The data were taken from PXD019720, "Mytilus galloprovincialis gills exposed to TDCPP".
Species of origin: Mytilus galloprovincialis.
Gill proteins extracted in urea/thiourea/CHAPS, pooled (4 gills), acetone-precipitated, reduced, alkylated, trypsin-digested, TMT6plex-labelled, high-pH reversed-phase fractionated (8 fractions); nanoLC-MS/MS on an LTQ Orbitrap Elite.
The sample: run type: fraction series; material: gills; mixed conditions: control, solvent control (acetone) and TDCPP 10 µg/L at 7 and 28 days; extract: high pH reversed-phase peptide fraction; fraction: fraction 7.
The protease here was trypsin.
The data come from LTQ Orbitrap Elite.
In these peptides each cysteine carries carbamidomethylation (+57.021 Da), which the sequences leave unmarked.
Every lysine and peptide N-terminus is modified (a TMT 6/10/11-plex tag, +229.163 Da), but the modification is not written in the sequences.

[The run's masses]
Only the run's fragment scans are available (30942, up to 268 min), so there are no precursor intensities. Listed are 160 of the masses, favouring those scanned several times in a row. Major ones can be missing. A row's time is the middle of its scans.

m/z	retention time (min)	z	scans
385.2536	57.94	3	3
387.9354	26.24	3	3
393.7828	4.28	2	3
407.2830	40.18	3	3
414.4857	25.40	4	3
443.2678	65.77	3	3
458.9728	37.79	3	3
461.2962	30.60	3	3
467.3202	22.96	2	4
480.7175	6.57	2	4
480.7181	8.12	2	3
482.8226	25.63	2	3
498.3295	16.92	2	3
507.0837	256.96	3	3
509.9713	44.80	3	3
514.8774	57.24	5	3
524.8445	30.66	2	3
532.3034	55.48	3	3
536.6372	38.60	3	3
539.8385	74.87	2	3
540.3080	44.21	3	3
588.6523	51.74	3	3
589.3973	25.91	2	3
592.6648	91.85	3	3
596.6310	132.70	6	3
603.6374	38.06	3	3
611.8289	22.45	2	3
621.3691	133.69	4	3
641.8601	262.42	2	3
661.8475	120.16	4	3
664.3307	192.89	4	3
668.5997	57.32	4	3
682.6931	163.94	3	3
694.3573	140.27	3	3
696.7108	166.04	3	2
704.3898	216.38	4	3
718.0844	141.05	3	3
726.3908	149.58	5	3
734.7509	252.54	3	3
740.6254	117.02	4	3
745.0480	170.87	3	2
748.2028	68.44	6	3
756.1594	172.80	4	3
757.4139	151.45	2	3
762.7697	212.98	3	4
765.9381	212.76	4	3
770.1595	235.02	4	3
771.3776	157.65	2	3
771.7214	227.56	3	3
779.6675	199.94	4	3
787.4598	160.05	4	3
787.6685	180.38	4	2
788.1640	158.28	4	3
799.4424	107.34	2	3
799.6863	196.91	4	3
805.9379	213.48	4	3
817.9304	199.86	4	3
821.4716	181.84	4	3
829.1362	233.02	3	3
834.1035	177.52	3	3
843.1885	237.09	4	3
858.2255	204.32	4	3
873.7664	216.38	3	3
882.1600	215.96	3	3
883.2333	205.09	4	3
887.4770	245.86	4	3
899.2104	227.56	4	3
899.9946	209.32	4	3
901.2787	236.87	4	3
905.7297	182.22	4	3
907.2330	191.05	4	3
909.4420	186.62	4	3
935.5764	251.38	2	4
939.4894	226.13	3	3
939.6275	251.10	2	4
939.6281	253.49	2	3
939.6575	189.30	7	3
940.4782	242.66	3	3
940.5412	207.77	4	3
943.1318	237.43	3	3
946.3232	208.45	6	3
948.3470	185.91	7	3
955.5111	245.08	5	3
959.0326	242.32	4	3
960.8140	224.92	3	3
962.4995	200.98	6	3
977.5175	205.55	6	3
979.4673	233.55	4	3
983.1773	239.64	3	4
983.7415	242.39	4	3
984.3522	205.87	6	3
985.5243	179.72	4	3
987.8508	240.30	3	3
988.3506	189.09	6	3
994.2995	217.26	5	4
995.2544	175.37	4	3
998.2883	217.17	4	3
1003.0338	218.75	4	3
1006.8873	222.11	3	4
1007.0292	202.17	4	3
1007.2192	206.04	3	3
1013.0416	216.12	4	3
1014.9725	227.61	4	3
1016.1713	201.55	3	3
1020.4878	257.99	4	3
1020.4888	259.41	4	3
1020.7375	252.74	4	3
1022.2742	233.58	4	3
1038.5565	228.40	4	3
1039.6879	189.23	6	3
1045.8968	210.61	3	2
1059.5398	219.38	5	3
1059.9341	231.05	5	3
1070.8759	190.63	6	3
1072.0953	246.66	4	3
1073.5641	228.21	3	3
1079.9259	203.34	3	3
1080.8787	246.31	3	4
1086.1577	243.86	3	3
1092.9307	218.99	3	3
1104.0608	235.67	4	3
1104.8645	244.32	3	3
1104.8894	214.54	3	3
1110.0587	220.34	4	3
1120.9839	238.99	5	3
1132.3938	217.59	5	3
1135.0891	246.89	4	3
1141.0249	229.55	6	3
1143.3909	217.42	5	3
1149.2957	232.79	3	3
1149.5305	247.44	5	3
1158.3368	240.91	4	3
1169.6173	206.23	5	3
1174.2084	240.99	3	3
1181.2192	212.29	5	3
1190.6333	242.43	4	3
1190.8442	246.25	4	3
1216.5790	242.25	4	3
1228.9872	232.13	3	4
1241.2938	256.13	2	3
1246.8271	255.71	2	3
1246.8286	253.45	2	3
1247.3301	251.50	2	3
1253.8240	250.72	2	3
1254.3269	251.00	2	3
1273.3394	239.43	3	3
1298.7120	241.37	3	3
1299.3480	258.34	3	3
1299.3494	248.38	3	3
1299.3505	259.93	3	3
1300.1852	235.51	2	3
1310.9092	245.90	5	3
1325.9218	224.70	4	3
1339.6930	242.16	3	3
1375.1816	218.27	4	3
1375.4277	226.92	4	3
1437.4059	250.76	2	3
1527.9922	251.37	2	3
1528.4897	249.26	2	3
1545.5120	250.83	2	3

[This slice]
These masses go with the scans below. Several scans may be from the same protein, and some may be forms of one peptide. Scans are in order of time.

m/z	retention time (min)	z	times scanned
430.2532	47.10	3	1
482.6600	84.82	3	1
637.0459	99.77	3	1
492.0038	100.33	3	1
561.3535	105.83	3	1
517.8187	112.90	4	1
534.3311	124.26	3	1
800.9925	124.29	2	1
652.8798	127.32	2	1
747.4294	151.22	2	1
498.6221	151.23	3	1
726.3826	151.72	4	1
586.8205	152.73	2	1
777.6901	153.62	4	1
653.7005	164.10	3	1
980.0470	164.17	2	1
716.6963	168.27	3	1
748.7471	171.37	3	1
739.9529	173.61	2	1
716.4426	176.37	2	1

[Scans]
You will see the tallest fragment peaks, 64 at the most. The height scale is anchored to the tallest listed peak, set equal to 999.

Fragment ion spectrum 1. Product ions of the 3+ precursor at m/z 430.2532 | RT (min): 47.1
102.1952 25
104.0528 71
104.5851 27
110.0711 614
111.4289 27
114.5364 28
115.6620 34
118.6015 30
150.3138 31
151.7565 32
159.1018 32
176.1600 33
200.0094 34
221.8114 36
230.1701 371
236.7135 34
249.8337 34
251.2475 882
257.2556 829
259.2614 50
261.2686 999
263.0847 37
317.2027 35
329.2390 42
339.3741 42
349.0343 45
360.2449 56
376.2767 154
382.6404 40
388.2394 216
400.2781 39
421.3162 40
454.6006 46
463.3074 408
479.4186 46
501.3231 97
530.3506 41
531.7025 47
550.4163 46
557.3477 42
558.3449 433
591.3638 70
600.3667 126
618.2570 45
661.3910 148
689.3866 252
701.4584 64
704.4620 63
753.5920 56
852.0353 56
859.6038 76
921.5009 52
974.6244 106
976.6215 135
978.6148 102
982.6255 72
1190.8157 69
Plausible peptides:
- SAIGMHSK (confidence 0.99)
Annotation:
- 104.0528: immonium M
- 110.0711: immonium H
- 230.1701: tag ion
- 317.2027: b1+
- 360.2449: a2+
- 376.2767: y1+
- 388.2394: b2+
- 463.3074: y2+
- 501.3231: b3+
- 530.3506: a4+
- 558.3449: b4+
- 600.3667: y3+
- 661.3910: a5+
- 689.3866: b5+

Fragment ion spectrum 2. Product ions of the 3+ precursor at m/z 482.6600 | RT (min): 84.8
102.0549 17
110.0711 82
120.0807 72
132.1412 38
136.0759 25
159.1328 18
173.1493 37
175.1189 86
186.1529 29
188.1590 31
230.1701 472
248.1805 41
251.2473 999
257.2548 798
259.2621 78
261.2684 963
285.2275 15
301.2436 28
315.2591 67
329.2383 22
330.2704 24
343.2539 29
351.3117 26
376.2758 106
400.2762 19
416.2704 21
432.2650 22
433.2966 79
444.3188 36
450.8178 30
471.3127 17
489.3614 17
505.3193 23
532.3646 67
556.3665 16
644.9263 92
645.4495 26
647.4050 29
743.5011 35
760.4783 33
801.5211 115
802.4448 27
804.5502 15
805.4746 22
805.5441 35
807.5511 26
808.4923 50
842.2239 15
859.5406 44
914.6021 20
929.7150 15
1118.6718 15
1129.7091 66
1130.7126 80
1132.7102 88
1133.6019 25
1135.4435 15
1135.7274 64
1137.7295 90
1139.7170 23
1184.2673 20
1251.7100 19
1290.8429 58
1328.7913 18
Plausible peptides:
- KVDIVGK (confidence 0.90)
Annotation:
- 230.1701: tag ion
- 376.2758: y1+
- 416.2704: y2-NH3+
- 433.2966: y2+
- 532.3646: y3+
- 645.4495: y4+
- 760.4783: y5+
- 801.5211: b3+
- 859.5406: y6+
- 914.6021: b4+

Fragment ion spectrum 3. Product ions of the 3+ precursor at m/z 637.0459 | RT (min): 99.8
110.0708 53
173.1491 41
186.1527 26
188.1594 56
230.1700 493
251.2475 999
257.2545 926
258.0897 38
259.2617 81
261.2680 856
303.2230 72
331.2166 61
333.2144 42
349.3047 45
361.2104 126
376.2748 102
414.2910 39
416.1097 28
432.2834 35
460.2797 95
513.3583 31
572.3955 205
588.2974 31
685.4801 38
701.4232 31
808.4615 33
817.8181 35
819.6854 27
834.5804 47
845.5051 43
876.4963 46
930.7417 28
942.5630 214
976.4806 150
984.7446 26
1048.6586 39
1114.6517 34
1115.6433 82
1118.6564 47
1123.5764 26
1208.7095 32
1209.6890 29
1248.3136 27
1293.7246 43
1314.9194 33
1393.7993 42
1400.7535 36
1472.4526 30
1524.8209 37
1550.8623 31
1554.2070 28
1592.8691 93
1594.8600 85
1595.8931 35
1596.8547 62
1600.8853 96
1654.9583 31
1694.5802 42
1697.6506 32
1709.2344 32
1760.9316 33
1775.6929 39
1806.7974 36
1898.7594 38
Plausible peptides:
- MVLQCDVTKK (confidence 0.90)
Annotation:
- 230.1700: tag ion
- 333.2144: a1+
- 361.2104: b1+
- 376.2748: y1+
- 432.2834: a2+
- 460.2797: b2+
- 701.4232: b4+
- 834.5804: y3+
- 976.4806: b6+
- 1208.7095: y6+

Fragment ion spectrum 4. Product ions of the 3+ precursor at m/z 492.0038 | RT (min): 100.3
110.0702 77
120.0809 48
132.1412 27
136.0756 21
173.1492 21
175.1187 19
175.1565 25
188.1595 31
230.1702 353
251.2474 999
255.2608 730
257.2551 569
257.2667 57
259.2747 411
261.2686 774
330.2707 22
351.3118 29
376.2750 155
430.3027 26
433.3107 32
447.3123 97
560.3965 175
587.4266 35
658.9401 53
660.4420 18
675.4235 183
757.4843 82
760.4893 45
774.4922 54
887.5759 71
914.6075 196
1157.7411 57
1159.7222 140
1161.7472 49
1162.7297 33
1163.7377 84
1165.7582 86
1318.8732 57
Plausible peptides:
- KLVDLAK (confidence 0.98)
Annotation:
- 230.1702: tag ion
- 376.2750: y1+
- 447.3123: y2+
- 560.3965: y3+
- 587.4266: b1+
- 675.4235: y4+
- 774.4922: y5+
- 887.5759: y6+
- 914.6075: b4+

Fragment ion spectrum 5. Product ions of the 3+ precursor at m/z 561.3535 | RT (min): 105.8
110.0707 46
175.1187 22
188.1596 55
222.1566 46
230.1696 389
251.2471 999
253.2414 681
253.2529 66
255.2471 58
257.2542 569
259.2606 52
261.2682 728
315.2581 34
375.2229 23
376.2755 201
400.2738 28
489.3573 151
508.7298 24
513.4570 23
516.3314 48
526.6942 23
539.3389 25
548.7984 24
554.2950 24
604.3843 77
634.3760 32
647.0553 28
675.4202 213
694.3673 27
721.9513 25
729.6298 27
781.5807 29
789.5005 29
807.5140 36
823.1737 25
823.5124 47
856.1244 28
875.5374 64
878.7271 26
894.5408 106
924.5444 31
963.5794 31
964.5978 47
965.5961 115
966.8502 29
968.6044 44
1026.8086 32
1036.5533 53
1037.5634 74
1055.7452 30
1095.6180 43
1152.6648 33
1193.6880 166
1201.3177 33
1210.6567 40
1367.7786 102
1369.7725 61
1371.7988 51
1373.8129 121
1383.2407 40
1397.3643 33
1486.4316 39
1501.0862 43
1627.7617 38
Plausible peptides:
- KGYSIADLK (confidence 0.99)
Annotation:
- 230.1696: tag ion
- 376.2755: y1+
- 489.3573: y2+
- 604.3843: y3+
- 675.4202: y4+
- 789.5005: b3-H2O+
- 807.5140: b3+
- 875.5374: y6+
- 894.5408: b4+
- 1095.6180: y8+
- 1193.6880: b7+

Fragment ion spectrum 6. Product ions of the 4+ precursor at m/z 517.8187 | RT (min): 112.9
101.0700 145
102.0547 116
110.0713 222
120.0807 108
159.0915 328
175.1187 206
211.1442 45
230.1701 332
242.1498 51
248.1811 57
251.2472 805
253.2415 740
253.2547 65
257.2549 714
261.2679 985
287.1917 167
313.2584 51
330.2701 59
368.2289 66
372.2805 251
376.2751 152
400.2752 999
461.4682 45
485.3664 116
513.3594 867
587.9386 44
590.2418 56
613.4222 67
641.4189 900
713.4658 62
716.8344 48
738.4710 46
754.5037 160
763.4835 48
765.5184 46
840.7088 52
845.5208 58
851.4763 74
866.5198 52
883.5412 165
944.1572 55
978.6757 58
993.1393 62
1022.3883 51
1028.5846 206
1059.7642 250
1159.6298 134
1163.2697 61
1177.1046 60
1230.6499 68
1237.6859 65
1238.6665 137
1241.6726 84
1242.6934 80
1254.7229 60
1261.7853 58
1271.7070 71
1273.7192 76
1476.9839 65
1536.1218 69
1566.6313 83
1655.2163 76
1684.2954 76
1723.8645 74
Plausible peptides:
- GIIQLEWEHKK (confidence 0.99)
Annotation:
- 101.0700: immonium Q
- 102.0547: immonium E
- 110.0713: immonium H
- 159.0915: immonium W
- 230.1701: tag ion
- 287.1917: b1+
- 372.2805: a2+
- 376.2751: y1+
- 400.2752: b2+
- 485.3664: a3+
- 513.3594: b3+
- 613.4222: a4+
- 641.4189: b4+
- 754.5037: b5+
- 866.5198: b6-NH3+
- 883.5412: b6+

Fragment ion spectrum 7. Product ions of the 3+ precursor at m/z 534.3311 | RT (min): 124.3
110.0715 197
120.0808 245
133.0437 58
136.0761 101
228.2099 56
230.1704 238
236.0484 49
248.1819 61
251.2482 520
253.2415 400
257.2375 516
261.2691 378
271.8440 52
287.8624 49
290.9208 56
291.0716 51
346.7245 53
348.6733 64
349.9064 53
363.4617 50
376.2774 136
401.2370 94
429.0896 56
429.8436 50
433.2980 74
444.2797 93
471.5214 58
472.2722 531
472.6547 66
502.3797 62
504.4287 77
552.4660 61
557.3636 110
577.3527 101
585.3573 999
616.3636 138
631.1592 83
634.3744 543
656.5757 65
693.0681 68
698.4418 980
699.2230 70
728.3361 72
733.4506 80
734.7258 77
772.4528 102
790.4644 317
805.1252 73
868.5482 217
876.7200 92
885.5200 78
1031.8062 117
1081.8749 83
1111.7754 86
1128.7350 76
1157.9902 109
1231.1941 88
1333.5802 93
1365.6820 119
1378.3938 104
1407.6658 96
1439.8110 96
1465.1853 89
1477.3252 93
Plausible peptides:
- GNALLIGVGGSGK (confidence 0.99)
Annotation:
- 230.1704: tag ion
- 376.2774: y1+
- 401.2370: b2+
- 433.2980: y2+
- 444.2797: a3+
- 472.2722: b3+
- 557.3636: a4+
- 577.3527: y4+
- 585.3573: b4+
- 616.3636: y5-H2O+
- 634.3744: y5+
- 698.4418: b5+
- 772.4528: y7-H2O+
- 790.4644: y7+
- 868.5482: b7+

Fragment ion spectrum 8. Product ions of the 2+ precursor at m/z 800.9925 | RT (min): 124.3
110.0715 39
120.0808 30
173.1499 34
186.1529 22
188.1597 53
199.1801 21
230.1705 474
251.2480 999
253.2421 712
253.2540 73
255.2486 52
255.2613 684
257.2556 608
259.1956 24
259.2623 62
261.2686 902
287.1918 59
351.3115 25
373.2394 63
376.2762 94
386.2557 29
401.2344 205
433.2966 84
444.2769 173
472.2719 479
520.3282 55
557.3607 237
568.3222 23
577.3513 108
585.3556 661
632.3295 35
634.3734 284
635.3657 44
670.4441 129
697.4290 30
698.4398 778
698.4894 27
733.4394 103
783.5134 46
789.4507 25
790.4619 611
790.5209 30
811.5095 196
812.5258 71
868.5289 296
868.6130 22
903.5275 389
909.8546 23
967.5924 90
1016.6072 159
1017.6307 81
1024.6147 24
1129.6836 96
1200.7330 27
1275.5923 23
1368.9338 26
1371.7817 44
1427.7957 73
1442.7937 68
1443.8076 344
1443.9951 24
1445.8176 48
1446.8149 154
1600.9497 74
Same neutral mass as scan 7, at another charge and at about the same time. Recurring here: that scan's b3+, b4+, b5+, y1+, y2+, y4+, y5+ and y7+.
Plausible peptides:
- GNALLIGVGGSGK (confidence 0.99)
Annotation:
- 230.1705: tag ion
- 259.1956: a1+
- 287.1918: b1+
- 373.2394: a2+
- 376.2762: y1+
- 401.2344: b2+
- 433.2966: y2+
- 444.2769: a3+
- 472.2719: b3+
- 520.3282: y3+
- 557.3607: a4+
- 577.3513: y4+
- 585.3556: b4+
- 634.3734: y5+
- 670.4441: a5+
- 698.4398: b5+
- 733.4394: y6+
- 790.4619: y7+

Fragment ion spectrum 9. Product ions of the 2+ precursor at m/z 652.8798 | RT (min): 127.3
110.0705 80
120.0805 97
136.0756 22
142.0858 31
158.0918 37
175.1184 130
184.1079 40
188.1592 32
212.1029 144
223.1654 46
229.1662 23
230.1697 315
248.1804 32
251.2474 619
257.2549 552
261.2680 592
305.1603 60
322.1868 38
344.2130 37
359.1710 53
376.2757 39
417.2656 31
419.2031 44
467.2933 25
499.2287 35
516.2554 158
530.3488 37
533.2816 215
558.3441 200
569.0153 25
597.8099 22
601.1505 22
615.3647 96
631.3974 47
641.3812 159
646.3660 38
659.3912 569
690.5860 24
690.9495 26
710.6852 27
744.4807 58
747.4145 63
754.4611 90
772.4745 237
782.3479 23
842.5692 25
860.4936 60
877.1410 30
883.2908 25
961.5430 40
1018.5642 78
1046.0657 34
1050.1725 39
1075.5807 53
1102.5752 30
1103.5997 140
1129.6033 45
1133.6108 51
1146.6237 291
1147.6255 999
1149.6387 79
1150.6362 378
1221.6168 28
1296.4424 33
Plausible peptides:
- GGTLTIPNFR (confidence 0.99)
Annotation:
- 120.0805: immonium F
- 158.0918: y1-NH3+
- 175.1184: y1+
- 230.1697: tag ion
- 305.1603: y2-NH3+
- 322.1868: y2+
- 344.2130: b2+
- 359.1710: internal-PNF
- 417.2656: a3+
- 419.2031: y3-NH3+
- 516.2554: y4-NH3+
- 530.3488: a4+
- 533.2816: y4+
- 558.3441: b4+
- 631.3974: a5+
- 641.3812: b5-H2O+
- 646.3660: y5+
- 659.3912: b5+
- 744.4807: a6+
- 747.4145: y6+
- 754.4611: b6-H2O+
- 772.4745: b6+
- 860.4936: y7+
- 961.5430: y8+
- 1018.5642: y9+

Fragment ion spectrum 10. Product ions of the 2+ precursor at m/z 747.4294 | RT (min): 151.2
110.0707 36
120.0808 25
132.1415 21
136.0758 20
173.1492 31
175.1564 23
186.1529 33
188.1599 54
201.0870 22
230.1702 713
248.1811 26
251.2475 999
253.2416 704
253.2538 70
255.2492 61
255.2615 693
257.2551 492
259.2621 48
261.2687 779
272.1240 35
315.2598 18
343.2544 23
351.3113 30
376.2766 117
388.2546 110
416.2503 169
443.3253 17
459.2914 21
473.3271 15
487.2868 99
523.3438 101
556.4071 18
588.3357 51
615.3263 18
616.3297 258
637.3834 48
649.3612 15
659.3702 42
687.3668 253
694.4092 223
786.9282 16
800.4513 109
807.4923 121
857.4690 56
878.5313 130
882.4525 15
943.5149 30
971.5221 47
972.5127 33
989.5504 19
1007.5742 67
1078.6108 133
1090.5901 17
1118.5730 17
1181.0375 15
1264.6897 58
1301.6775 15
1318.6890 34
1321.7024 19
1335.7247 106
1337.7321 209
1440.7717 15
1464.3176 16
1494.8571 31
Plausible peptides:
- WAEAIGNFK (confidence 0.99)
Annotation:
- 120.0808: immonium F
- 230.1702: tag ion
- 272.1240: internal-AEA
- 376.2766: y1+
- 388.2546: a1+
- 416.2503: b1+
- 459.2914: a2+
- 487.2868: b2+
- 523.3438: y2+
- 588.3357: a3+
- 616.3297: b3+
- 637.3834: y3+
- 659.3702: a4+
- 687.3668: b4+
- 694.4092: y4+
- 800.4513: b5+
- 807.4923: y5+
- 857.4690: b6+
- 878.5313: y6+
- 943.5149: a7+
- 971.5221: b7+
- 1007.5742: y7+
- 1078.6108: y8+

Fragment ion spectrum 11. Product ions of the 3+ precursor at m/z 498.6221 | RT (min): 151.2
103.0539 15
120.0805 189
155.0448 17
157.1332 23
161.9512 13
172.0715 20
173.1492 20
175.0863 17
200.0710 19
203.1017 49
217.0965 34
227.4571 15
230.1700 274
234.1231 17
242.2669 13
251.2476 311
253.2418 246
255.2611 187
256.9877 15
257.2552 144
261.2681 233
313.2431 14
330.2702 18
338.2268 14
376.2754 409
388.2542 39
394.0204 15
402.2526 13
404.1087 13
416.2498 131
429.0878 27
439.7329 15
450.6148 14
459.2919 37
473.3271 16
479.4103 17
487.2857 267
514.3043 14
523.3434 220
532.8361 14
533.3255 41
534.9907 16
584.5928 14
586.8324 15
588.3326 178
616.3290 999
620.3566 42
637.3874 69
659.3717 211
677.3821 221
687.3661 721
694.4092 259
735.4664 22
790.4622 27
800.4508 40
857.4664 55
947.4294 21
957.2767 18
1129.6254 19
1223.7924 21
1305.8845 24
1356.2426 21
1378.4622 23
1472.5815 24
Same neutral mass as scan 10, at another charge and at about the same time. Recurring here: that scan's b3+, b4+, b5+, b6+, y1+, y2+, y3+ and y4+.
Plausible peptides:
- WAEAIGNFK (confidence 0.99)
Annotation:
- 120.0805: immonium F
- 172.0715: internal-GN
- 230.1700: tag ion
- 376.2754: y1+
- 388.2542: a1+
- 416.2498: b1+
- 459.2919: a2+
- 487.2857: b2+
- 523.3434: y2+
- 588.3326: a3+
- 616.3290: b3+
- 620.3566: y3-NH3+
- 637.3874: y3+
- 659.3717: a4+
- 677.3821: y4-NH3+
- 687.3661: b4+
- 694.4092: y4+
- 790.4622: y5-NH3+
- 800.4508: b5+
- 857.4664: b6+

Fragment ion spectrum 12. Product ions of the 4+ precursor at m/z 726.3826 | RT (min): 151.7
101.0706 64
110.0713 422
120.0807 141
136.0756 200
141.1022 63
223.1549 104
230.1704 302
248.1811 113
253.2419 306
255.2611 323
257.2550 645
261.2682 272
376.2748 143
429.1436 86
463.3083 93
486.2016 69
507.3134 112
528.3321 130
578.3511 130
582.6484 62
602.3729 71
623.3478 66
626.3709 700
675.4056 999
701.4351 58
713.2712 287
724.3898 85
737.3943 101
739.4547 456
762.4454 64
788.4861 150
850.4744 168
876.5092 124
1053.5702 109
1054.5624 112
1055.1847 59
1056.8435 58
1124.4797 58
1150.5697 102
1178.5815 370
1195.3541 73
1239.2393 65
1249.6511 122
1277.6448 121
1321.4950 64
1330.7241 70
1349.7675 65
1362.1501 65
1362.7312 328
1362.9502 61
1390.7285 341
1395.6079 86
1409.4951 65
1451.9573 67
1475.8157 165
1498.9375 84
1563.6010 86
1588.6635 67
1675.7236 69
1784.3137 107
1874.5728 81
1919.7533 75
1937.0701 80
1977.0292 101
Plausible peptides:
- LANPHYQPEMQAQTTLINFTVTR (confidence 0.90)
Annotation:
- 101.0706: immonium Q
- 110.0713: immonium H
- 120.0807: immonium F
- 136.0756: immonium Y
- 230.1704: tag ion
- 528.3321: b3+
- 623.3478: y5+
- 737.3943: y6+
- 762.4454: b5+
- 850.4744: y7+
- 1053.5702: b7+

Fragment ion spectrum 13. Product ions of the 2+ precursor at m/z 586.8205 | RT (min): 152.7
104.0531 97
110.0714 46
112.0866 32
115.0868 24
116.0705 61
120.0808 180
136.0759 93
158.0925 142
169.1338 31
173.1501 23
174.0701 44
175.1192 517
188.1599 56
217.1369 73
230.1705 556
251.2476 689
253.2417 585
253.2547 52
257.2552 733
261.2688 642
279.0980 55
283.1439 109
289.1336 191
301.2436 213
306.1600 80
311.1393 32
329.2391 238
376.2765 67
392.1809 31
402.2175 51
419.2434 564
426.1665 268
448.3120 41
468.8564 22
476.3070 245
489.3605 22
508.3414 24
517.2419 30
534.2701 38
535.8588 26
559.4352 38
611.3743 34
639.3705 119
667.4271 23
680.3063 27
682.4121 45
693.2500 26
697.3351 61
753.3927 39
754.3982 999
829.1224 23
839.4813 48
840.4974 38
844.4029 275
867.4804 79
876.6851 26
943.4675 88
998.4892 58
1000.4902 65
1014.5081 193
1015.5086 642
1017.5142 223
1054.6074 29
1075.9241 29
Plausible peptides:
- VFYDLMR (confidence 0.99)
Annotation:
- 104.0531: immonium M
- 112.0866: immonium R-NH3
- 120.0808: immonium F
- 136.0759: immonium Y
- 158.0925: y1-NH3+
- 175.1192: y1+
- 230.1705: tag ion
- 279.0980: internal-YD
- 283.1439: internal-FY-CO
- 289.1336: y2-NH3+
- 301.2436: a1+
- 306.1600: y2+
- 311.1393: internal-FY
- 329.2391: b1+
- 392.1809: internal-YDL
- 402.2175: y3-NH3+
- 419.2434: y3+
- 426.1665: internal-FYD
- 448.3120: a2+
- 476.3070: b2+
- 517.2419: y4-NH3+
- 534.2701: y4+
- 611.3743: a3+
- 639.3705: b3+
- 680.3063: y5-NH3+
- 697.3351: y5+
- 754.3982: b4+
- 839.4813: a5+
- 844.4029: y6+
- 867.4804: b5+

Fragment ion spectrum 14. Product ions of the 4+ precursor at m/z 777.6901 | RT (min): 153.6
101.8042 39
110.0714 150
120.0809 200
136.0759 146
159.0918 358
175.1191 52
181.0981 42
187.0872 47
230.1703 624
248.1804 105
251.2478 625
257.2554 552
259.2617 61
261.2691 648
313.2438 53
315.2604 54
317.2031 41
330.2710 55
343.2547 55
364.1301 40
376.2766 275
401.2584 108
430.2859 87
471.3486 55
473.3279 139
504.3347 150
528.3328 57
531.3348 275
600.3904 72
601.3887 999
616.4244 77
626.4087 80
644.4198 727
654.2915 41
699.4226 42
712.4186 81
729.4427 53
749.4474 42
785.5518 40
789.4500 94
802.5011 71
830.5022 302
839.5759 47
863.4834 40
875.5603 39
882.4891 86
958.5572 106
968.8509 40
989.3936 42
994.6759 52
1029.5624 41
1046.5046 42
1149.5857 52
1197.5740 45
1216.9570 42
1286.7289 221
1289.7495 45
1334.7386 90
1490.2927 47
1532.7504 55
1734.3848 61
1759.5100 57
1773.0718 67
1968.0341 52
Plausible peptides:
- SITLWQTEQSNDKYLLQPQK (confidence 0.99)
Annotation:
- 136.0759: immonium Y
- 159.0918: immonium W
- 230.1703: tag ion
- 317.2031: b1+
- 376.2766: y1+
- 430.2859: b2+
- 504.3347: y2+
- 531.3348: b3+
- 601.3887: y3+
- 616.4244: a4+
- 626.4087: b4-H2O+
- 644.4198: b4+
- 712.4186: y4-NH3+
- 729.4427: y4+
- 802.5011: a5+
- 830.5022: b5+
- 958.5572: b6+

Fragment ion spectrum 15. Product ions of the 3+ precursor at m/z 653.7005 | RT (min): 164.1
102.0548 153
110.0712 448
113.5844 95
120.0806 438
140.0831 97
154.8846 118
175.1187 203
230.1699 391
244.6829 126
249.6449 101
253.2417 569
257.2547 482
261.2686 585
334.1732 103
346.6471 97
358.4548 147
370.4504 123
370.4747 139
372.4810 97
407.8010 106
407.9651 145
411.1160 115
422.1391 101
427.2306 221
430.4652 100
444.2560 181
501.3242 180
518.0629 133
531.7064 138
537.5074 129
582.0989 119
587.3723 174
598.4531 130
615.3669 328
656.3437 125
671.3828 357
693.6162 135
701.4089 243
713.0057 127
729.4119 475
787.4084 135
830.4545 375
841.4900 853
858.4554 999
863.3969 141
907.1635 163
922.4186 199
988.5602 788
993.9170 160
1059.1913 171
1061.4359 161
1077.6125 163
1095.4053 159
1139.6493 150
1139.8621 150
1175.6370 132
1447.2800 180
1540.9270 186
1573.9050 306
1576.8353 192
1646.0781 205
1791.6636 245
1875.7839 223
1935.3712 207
Plausible peptides:
- AVTNNELFGIINPATR (confidence 0.99)
Annotation:
- 102.0548: immonium E
- 120.0806: immonium F
- 175.1187: y1+
- 230.1699: tag ion
- 427.2306: y4-NH3+
- 444.2560: y4+
- 501.3242: b3+
- 587.3723: a4+
- 615.3669: b4+
- 671.3828: y6+
- 729.4119: b5+
- 830.4545: a6+
- 841.4900: y8+
- 858.4554: b6+
- 988.5602: y9+
- 1175.6370: b9+

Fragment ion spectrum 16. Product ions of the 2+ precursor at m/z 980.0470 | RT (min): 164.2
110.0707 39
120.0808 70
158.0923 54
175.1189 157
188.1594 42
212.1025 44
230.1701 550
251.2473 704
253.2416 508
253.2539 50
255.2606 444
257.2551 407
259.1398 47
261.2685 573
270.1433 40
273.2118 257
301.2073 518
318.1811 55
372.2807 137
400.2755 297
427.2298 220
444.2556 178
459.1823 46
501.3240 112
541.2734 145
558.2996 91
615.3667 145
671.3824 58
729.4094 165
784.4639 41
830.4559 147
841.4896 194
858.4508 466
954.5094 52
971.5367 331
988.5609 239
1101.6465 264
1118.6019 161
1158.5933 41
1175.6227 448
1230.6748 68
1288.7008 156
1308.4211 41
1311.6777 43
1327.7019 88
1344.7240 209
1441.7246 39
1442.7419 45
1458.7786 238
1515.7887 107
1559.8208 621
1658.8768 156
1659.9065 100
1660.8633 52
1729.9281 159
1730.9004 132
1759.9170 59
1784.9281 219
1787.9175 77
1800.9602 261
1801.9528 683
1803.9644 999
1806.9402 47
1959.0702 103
Same neutral mass as scan 15, at another charge and at about the same time. The peaks in common include that scan's b5+, b6+, b9+, y1+, y4+, y6+, y8+ and y9+.
Plausible peptides:
- AVTNNELFGIINPATR (confidence 0.99)
Annotation:
- 120.0808: immonium F
- 158.0923: y1-NH3+
- 175.1189: y1+
- 212.1025: internal-NP
- 230.1701: tag ion
- 259.1398: y2-NH3+
- 270.1433: internal-PAT
- 273.2118: a1+
- 301.2073: b1+
- 318.1811: internal-LFG
- 372.2807: a2+
- 400.2755: b2+
- 427.2298: y4-NH3+
- 444.2556: y4+
- 459.1823: internal-TNNE
- 501.3240: b3+
- 541.2734: y5-NH3+
- 558.2996: y5+
- 615.3667: b4+
- 671.3824: y6+
- 729.4094: b5+
- 784.4639: y7+
- 830.4559: a6+
- 841.4896: y8+
- 858.4508: b6+
- 954.5094: b7-NH3+
- 971.5367: b7+
- 988.5609: y9+
- 1101.6465: y10+
- 1118.6019: b8+
- 1158.5933: b9-NH3+
- 1175.6227: b9+
- 1230.6748: y11+
- 1288.7008: b10+
- 1327.7019: y12-NH3+
- 1344.7240: y12+
- 1458.7786: y13+
- 1559.8208: y14+
- 1658.8768: y15+

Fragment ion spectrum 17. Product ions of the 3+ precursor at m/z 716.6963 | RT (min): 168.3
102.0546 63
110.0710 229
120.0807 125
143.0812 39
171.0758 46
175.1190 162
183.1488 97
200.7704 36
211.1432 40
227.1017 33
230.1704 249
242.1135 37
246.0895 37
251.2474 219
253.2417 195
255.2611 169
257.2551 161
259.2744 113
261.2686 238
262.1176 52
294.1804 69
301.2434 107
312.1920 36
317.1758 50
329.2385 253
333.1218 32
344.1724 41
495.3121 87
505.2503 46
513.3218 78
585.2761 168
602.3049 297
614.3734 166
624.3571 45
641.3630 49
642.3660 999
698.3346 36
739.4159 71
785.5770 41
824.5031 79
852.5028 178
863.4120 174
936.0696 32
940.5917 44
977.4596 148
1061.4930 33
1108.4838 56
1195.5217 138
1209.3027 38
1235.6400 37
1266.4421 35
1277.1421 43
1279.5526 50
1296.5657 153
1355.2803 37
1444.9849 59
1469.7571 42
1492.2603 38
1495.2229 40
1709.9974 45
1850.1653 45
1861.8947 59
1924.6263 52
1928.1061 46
Plausible peptides:
- VPSEPITSMNFNPGSWR (confidence 0.99)
Annotation:
- 102.0546: immonium E
- 120.0807: immonium F
- 175.1190: y1+
- 183.1488: internal-PI-CO
- 211.1432: internal-PI
- 227.1017: internal-EP
- 230.1704: tag ion
- 242.1135: internal-PGS
- 246.0895: internal-MN
- 262.1176: internal-NF
- 294.1804: internal-PIT-H2O
- 301.2434: a1+
- 312.1920: internal-PIT
- 329.2385: b1+
- 333.1218: internal-SMN
- 344.1724: y2-NH3+
- 495.3121: b3-H2O+
- 505.2503: y4+
- 513.3218: b3+
- 585.2761: y5-NH3+
- 602.3049: y5+
- 614.3734: a4+
- 624.3571: b4-H2O+
- 642.3660: b4+
- 698.3346: y6-H2O+
- 739.4159: b5+
- 824.5031: a6+
- 852.5028: b6+
- 863.4120: y7+
- 977.4596: y8+
- 1108.4838: y9+
- 1195.5217: y10+
- 1279.5526: y11-NH3+
- 1296.5657: y11+

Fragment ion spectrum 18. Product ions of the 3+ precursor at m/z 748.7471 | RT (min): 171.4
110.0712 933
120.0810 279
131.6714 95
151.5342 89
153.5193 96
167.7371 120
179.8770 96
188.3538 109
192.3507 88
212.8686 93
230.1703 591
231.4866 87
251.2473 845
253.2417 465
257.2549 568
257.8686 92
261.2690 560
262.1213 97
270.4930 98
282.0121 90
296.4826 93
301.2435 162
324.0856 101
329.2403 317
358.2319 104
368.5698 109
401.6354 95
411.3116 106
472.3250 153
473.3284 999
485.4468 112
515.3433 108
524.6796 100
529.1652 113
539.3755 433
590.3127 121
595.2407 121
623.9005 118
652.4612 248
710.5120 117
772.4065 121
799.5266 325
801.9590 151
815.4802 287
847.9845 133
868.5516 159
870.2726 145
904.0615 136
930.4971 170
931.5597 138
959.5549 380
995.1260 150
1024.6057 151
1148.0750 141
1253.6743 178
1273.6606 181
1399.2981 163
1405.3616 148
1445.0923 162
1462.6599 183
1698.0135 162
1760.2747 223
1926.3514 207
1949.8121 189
Plausible peptides:
- VPLIFCHFAN[+0.9840]GIGDPK (confidence 0.50)
Annotation:
- 110.0712: immonium H
- 120.0810: immonium F
- 230.1703: tag ion
- 301.2435: a1+
- 329.2403: b1+
- 473.3284: y2+
- 539.3755: b3+
- 652.4612: b4+
- 799.5266: b5+
- 815.4802: y6+
- 930.4971: y7+
- 931.5597: a6+
- 959.5549: b6+

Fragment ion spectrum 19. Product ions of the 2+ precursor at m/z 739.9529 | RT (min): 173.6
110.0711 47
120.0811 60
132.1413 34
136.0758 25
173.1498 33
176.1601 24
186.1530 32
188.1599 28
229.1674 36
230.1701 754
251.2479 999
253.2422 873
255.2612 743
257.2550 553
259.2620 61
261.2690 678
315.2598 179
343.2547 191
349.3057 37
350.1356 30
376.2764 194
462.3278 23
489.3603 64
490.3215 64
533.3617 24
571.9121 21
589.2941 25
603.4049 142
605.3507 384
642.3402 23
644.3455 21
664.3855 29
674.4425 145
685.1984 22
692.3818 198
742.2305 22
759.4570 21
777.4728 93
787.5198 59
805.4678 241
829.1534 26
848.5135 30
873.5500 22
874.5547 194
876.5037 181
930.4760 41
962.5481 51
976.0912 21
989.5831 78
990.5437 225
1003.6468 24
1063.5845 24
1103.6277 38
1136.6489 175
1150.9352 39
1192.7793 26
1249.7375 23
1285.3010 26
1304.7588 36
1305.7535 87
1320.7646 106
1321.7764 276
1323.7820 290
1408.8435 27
Plausible peptides:
- LFDSLANLK (confidence 0.99)
Annotation:
- 120.0811: immonium F
- 230.1701: tag ion
- 315.2598: a1+
- 343.2547: b1+
- 350.1356: internal-FDS
- 376.2764: y1+
- 462.3278: a2+
- 489.3603: y2+
- 490.3215: b2+
- 603.4049: y3+
- 605.3507: b3+
- 664.3855: a4+
- 674.4425: y4+
- 692.3818: b4+
- 777.4728: a5+
- 787.5198: y5+
- 805.4678: b5+
- 848.5135: a6+
- 874.5547: y6+
- 876.5037: b6+
- 962.5481: a7+
- 989.5831: y7+
- 990.5437: b7+
- 1103.6277: b8+
- 1136.6489: y8+

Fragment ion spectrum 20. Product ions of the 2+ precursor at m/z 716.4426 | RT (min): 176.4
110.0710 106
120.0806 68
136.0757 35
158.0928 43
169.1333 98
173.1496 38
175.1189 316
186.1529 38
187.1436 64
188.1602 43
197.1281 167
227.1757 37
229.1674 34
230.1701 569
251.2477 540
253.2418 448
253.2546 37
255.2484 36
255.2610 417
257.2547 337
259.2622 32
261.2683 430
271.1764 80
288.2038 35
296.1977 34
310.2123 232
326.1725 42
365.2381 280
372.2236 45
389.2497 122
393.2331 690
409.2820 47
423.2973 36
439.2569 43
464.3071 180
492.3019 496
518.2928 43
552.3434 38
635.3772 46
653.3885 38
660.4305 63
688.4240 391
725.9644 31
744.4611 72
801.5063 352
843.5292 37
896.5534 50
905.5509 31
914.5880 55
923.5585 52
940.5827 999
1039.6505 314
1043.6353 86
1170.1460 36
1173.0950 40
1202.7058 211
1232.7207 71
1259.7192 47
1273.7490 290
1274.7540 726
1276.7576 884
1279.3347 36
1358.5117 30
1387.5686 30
Plausible peptides:
- YVPVLLETLR (confidence 0.99)
Annotation:
- 136.0757: immonium Y
- 158.0928: y1-NH3+
- 169.1333: internal-VP-CO
- 175.1189: y1+
- 197.1281: internal-VP
- 227.1757: internal-LL
- 230.1701: tag ion
- 271.1764: y2-NH3+
- 288.2038: y2+
- 296.1977: internal-VPV
- 310.2123: internal-PVL
- 365.2381: a1+
- 372.2236: y3-NH3+
- 389.2497: y3+
- 393.2331: b1+
- 409.2820: internal-VPVL
- 423.2973: internal-PVLL
- 464.3071: a2+
- 492.3019: b2+
- 518.2928: y4+
- 653.3885: internal-PVLLET
- 660.4305: a4+
- 688.4240: b4+
- 744.4611: y6+
- 801.5063: b5+
- 843.5292: y7+
- 914.5880: b6+
- 923.5585: y8-NH3+
- 940.5827: y8+
- 1039.6505: y9+
- 1043.6353: b7+

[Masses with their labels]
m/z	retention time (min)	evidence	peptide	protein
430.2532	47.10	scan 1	SAIGMHSK	Dynein heavy chain, axonemal (A0A8B6DPS1)
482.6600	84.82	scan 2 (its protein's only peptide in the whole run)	KVDIVGK	non-specific serine/threonine protein kinase (A0A8B6EBT9) (rests on one peptide)
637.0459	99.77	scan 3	MVLQCDVTKK	Dynein heavy chain, axonemal (A0A8B6DPS1)
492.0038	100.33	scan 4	KLVDLAK	Cilia- and flagella-associated protein 43 (A0A8B6DYY6)
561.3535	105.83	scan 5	KGYSIADLK	Dynein heavy chain, axonemal (A0A8B6DPS1)
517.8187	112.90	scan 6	GIIQLEWEHKK	Cilia- and flagella-associated protein 43 (A0A8B6DYY6)
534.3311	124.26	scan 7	GNALLIGVGGSGK	Dynein heavy chain, axonemal (A0A8B6DPS1)
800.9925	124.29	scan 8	GNALLIGVGGSGK	Dynein heavy chain, axonemal (A0A8B6DPS1)
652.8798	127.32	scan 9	GGTLTIPNFR	Heparan sulfate proteoglycan 2 (Perlecan) (A0A8B6E7A6)
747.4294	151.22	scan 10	WAEAIGNFK	Dynein heavy chain, axonemal (A0A8B6DPS1)
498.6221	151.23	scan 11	WAEAIGNFK	Dynein heavy chain, axonemal (A0A8B6DPS1)
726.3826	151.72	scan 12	LANPHYQPEMQAQTTLINFTVTR	Dynein heavy chain, axonemal (A0A8B6DPS1)
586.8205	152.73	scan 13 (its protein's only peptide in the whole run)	VFYDLMR	small monomeric GTPase (A0A8B6BKG8) (rests on one peptide)
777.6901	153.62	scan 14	SITLWQTEQSNDKYLLQPQK	Cilia- and flagella-associated protein 43 (A0A8B6DYY6)
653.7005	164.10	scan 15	AVTNNELFGIINPATR	Dynein heavy chain, axonemal (A0A8B6DPS1)
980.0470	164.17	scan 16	AVTNNELFGIINPATR	Dynein heavy chain, axonemal (A0A8B6DPS1)
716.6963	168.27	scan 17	VPSEPITSMNFNPGSWR	Cilia- and flagella-associated protein 43 (A0A8B6DYY6)
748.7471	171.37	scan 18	VPLIFCHFAN[+0.9840]GIGDPK (uncertain)	Dynein heavy chain, axonemal (A0A8B6DPS1), if the peptide is right
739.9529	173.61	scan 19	LFDSLANLK	Dynein heavy chain, axonemal (A0A8B6DPS1)
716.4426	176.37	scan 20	YVPVLLETLR	Dynein heavy chain, axonemal (A0A8B6DPS1)

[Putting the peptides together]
- Scans 1, 3, 5, 7, 8, 10, 11, 12, 15, 16, 19 and 20: 9 peptides of Dynein heavy chain, axonemal (MGAL_10B063050, A0A8B6DPS1). These scans cover residues 1609-1617, 1629-1636, 2161-2176, 2298-2307, 2794-2806, 2828-2836, 3338-3346, 3533-3555 and 4352-4361 of its 4464 residues. Scan 18 may belong here too.
- Scans 4, 6, 14 and 17: 4 peptides of Cilia- and flagella-associated protein 43 (MGAL_10B058930, A0A8B6DYY6). These scans cover residues 138-154, 163-182, 1561-1571 and 1697-1703 of its 1732 residues.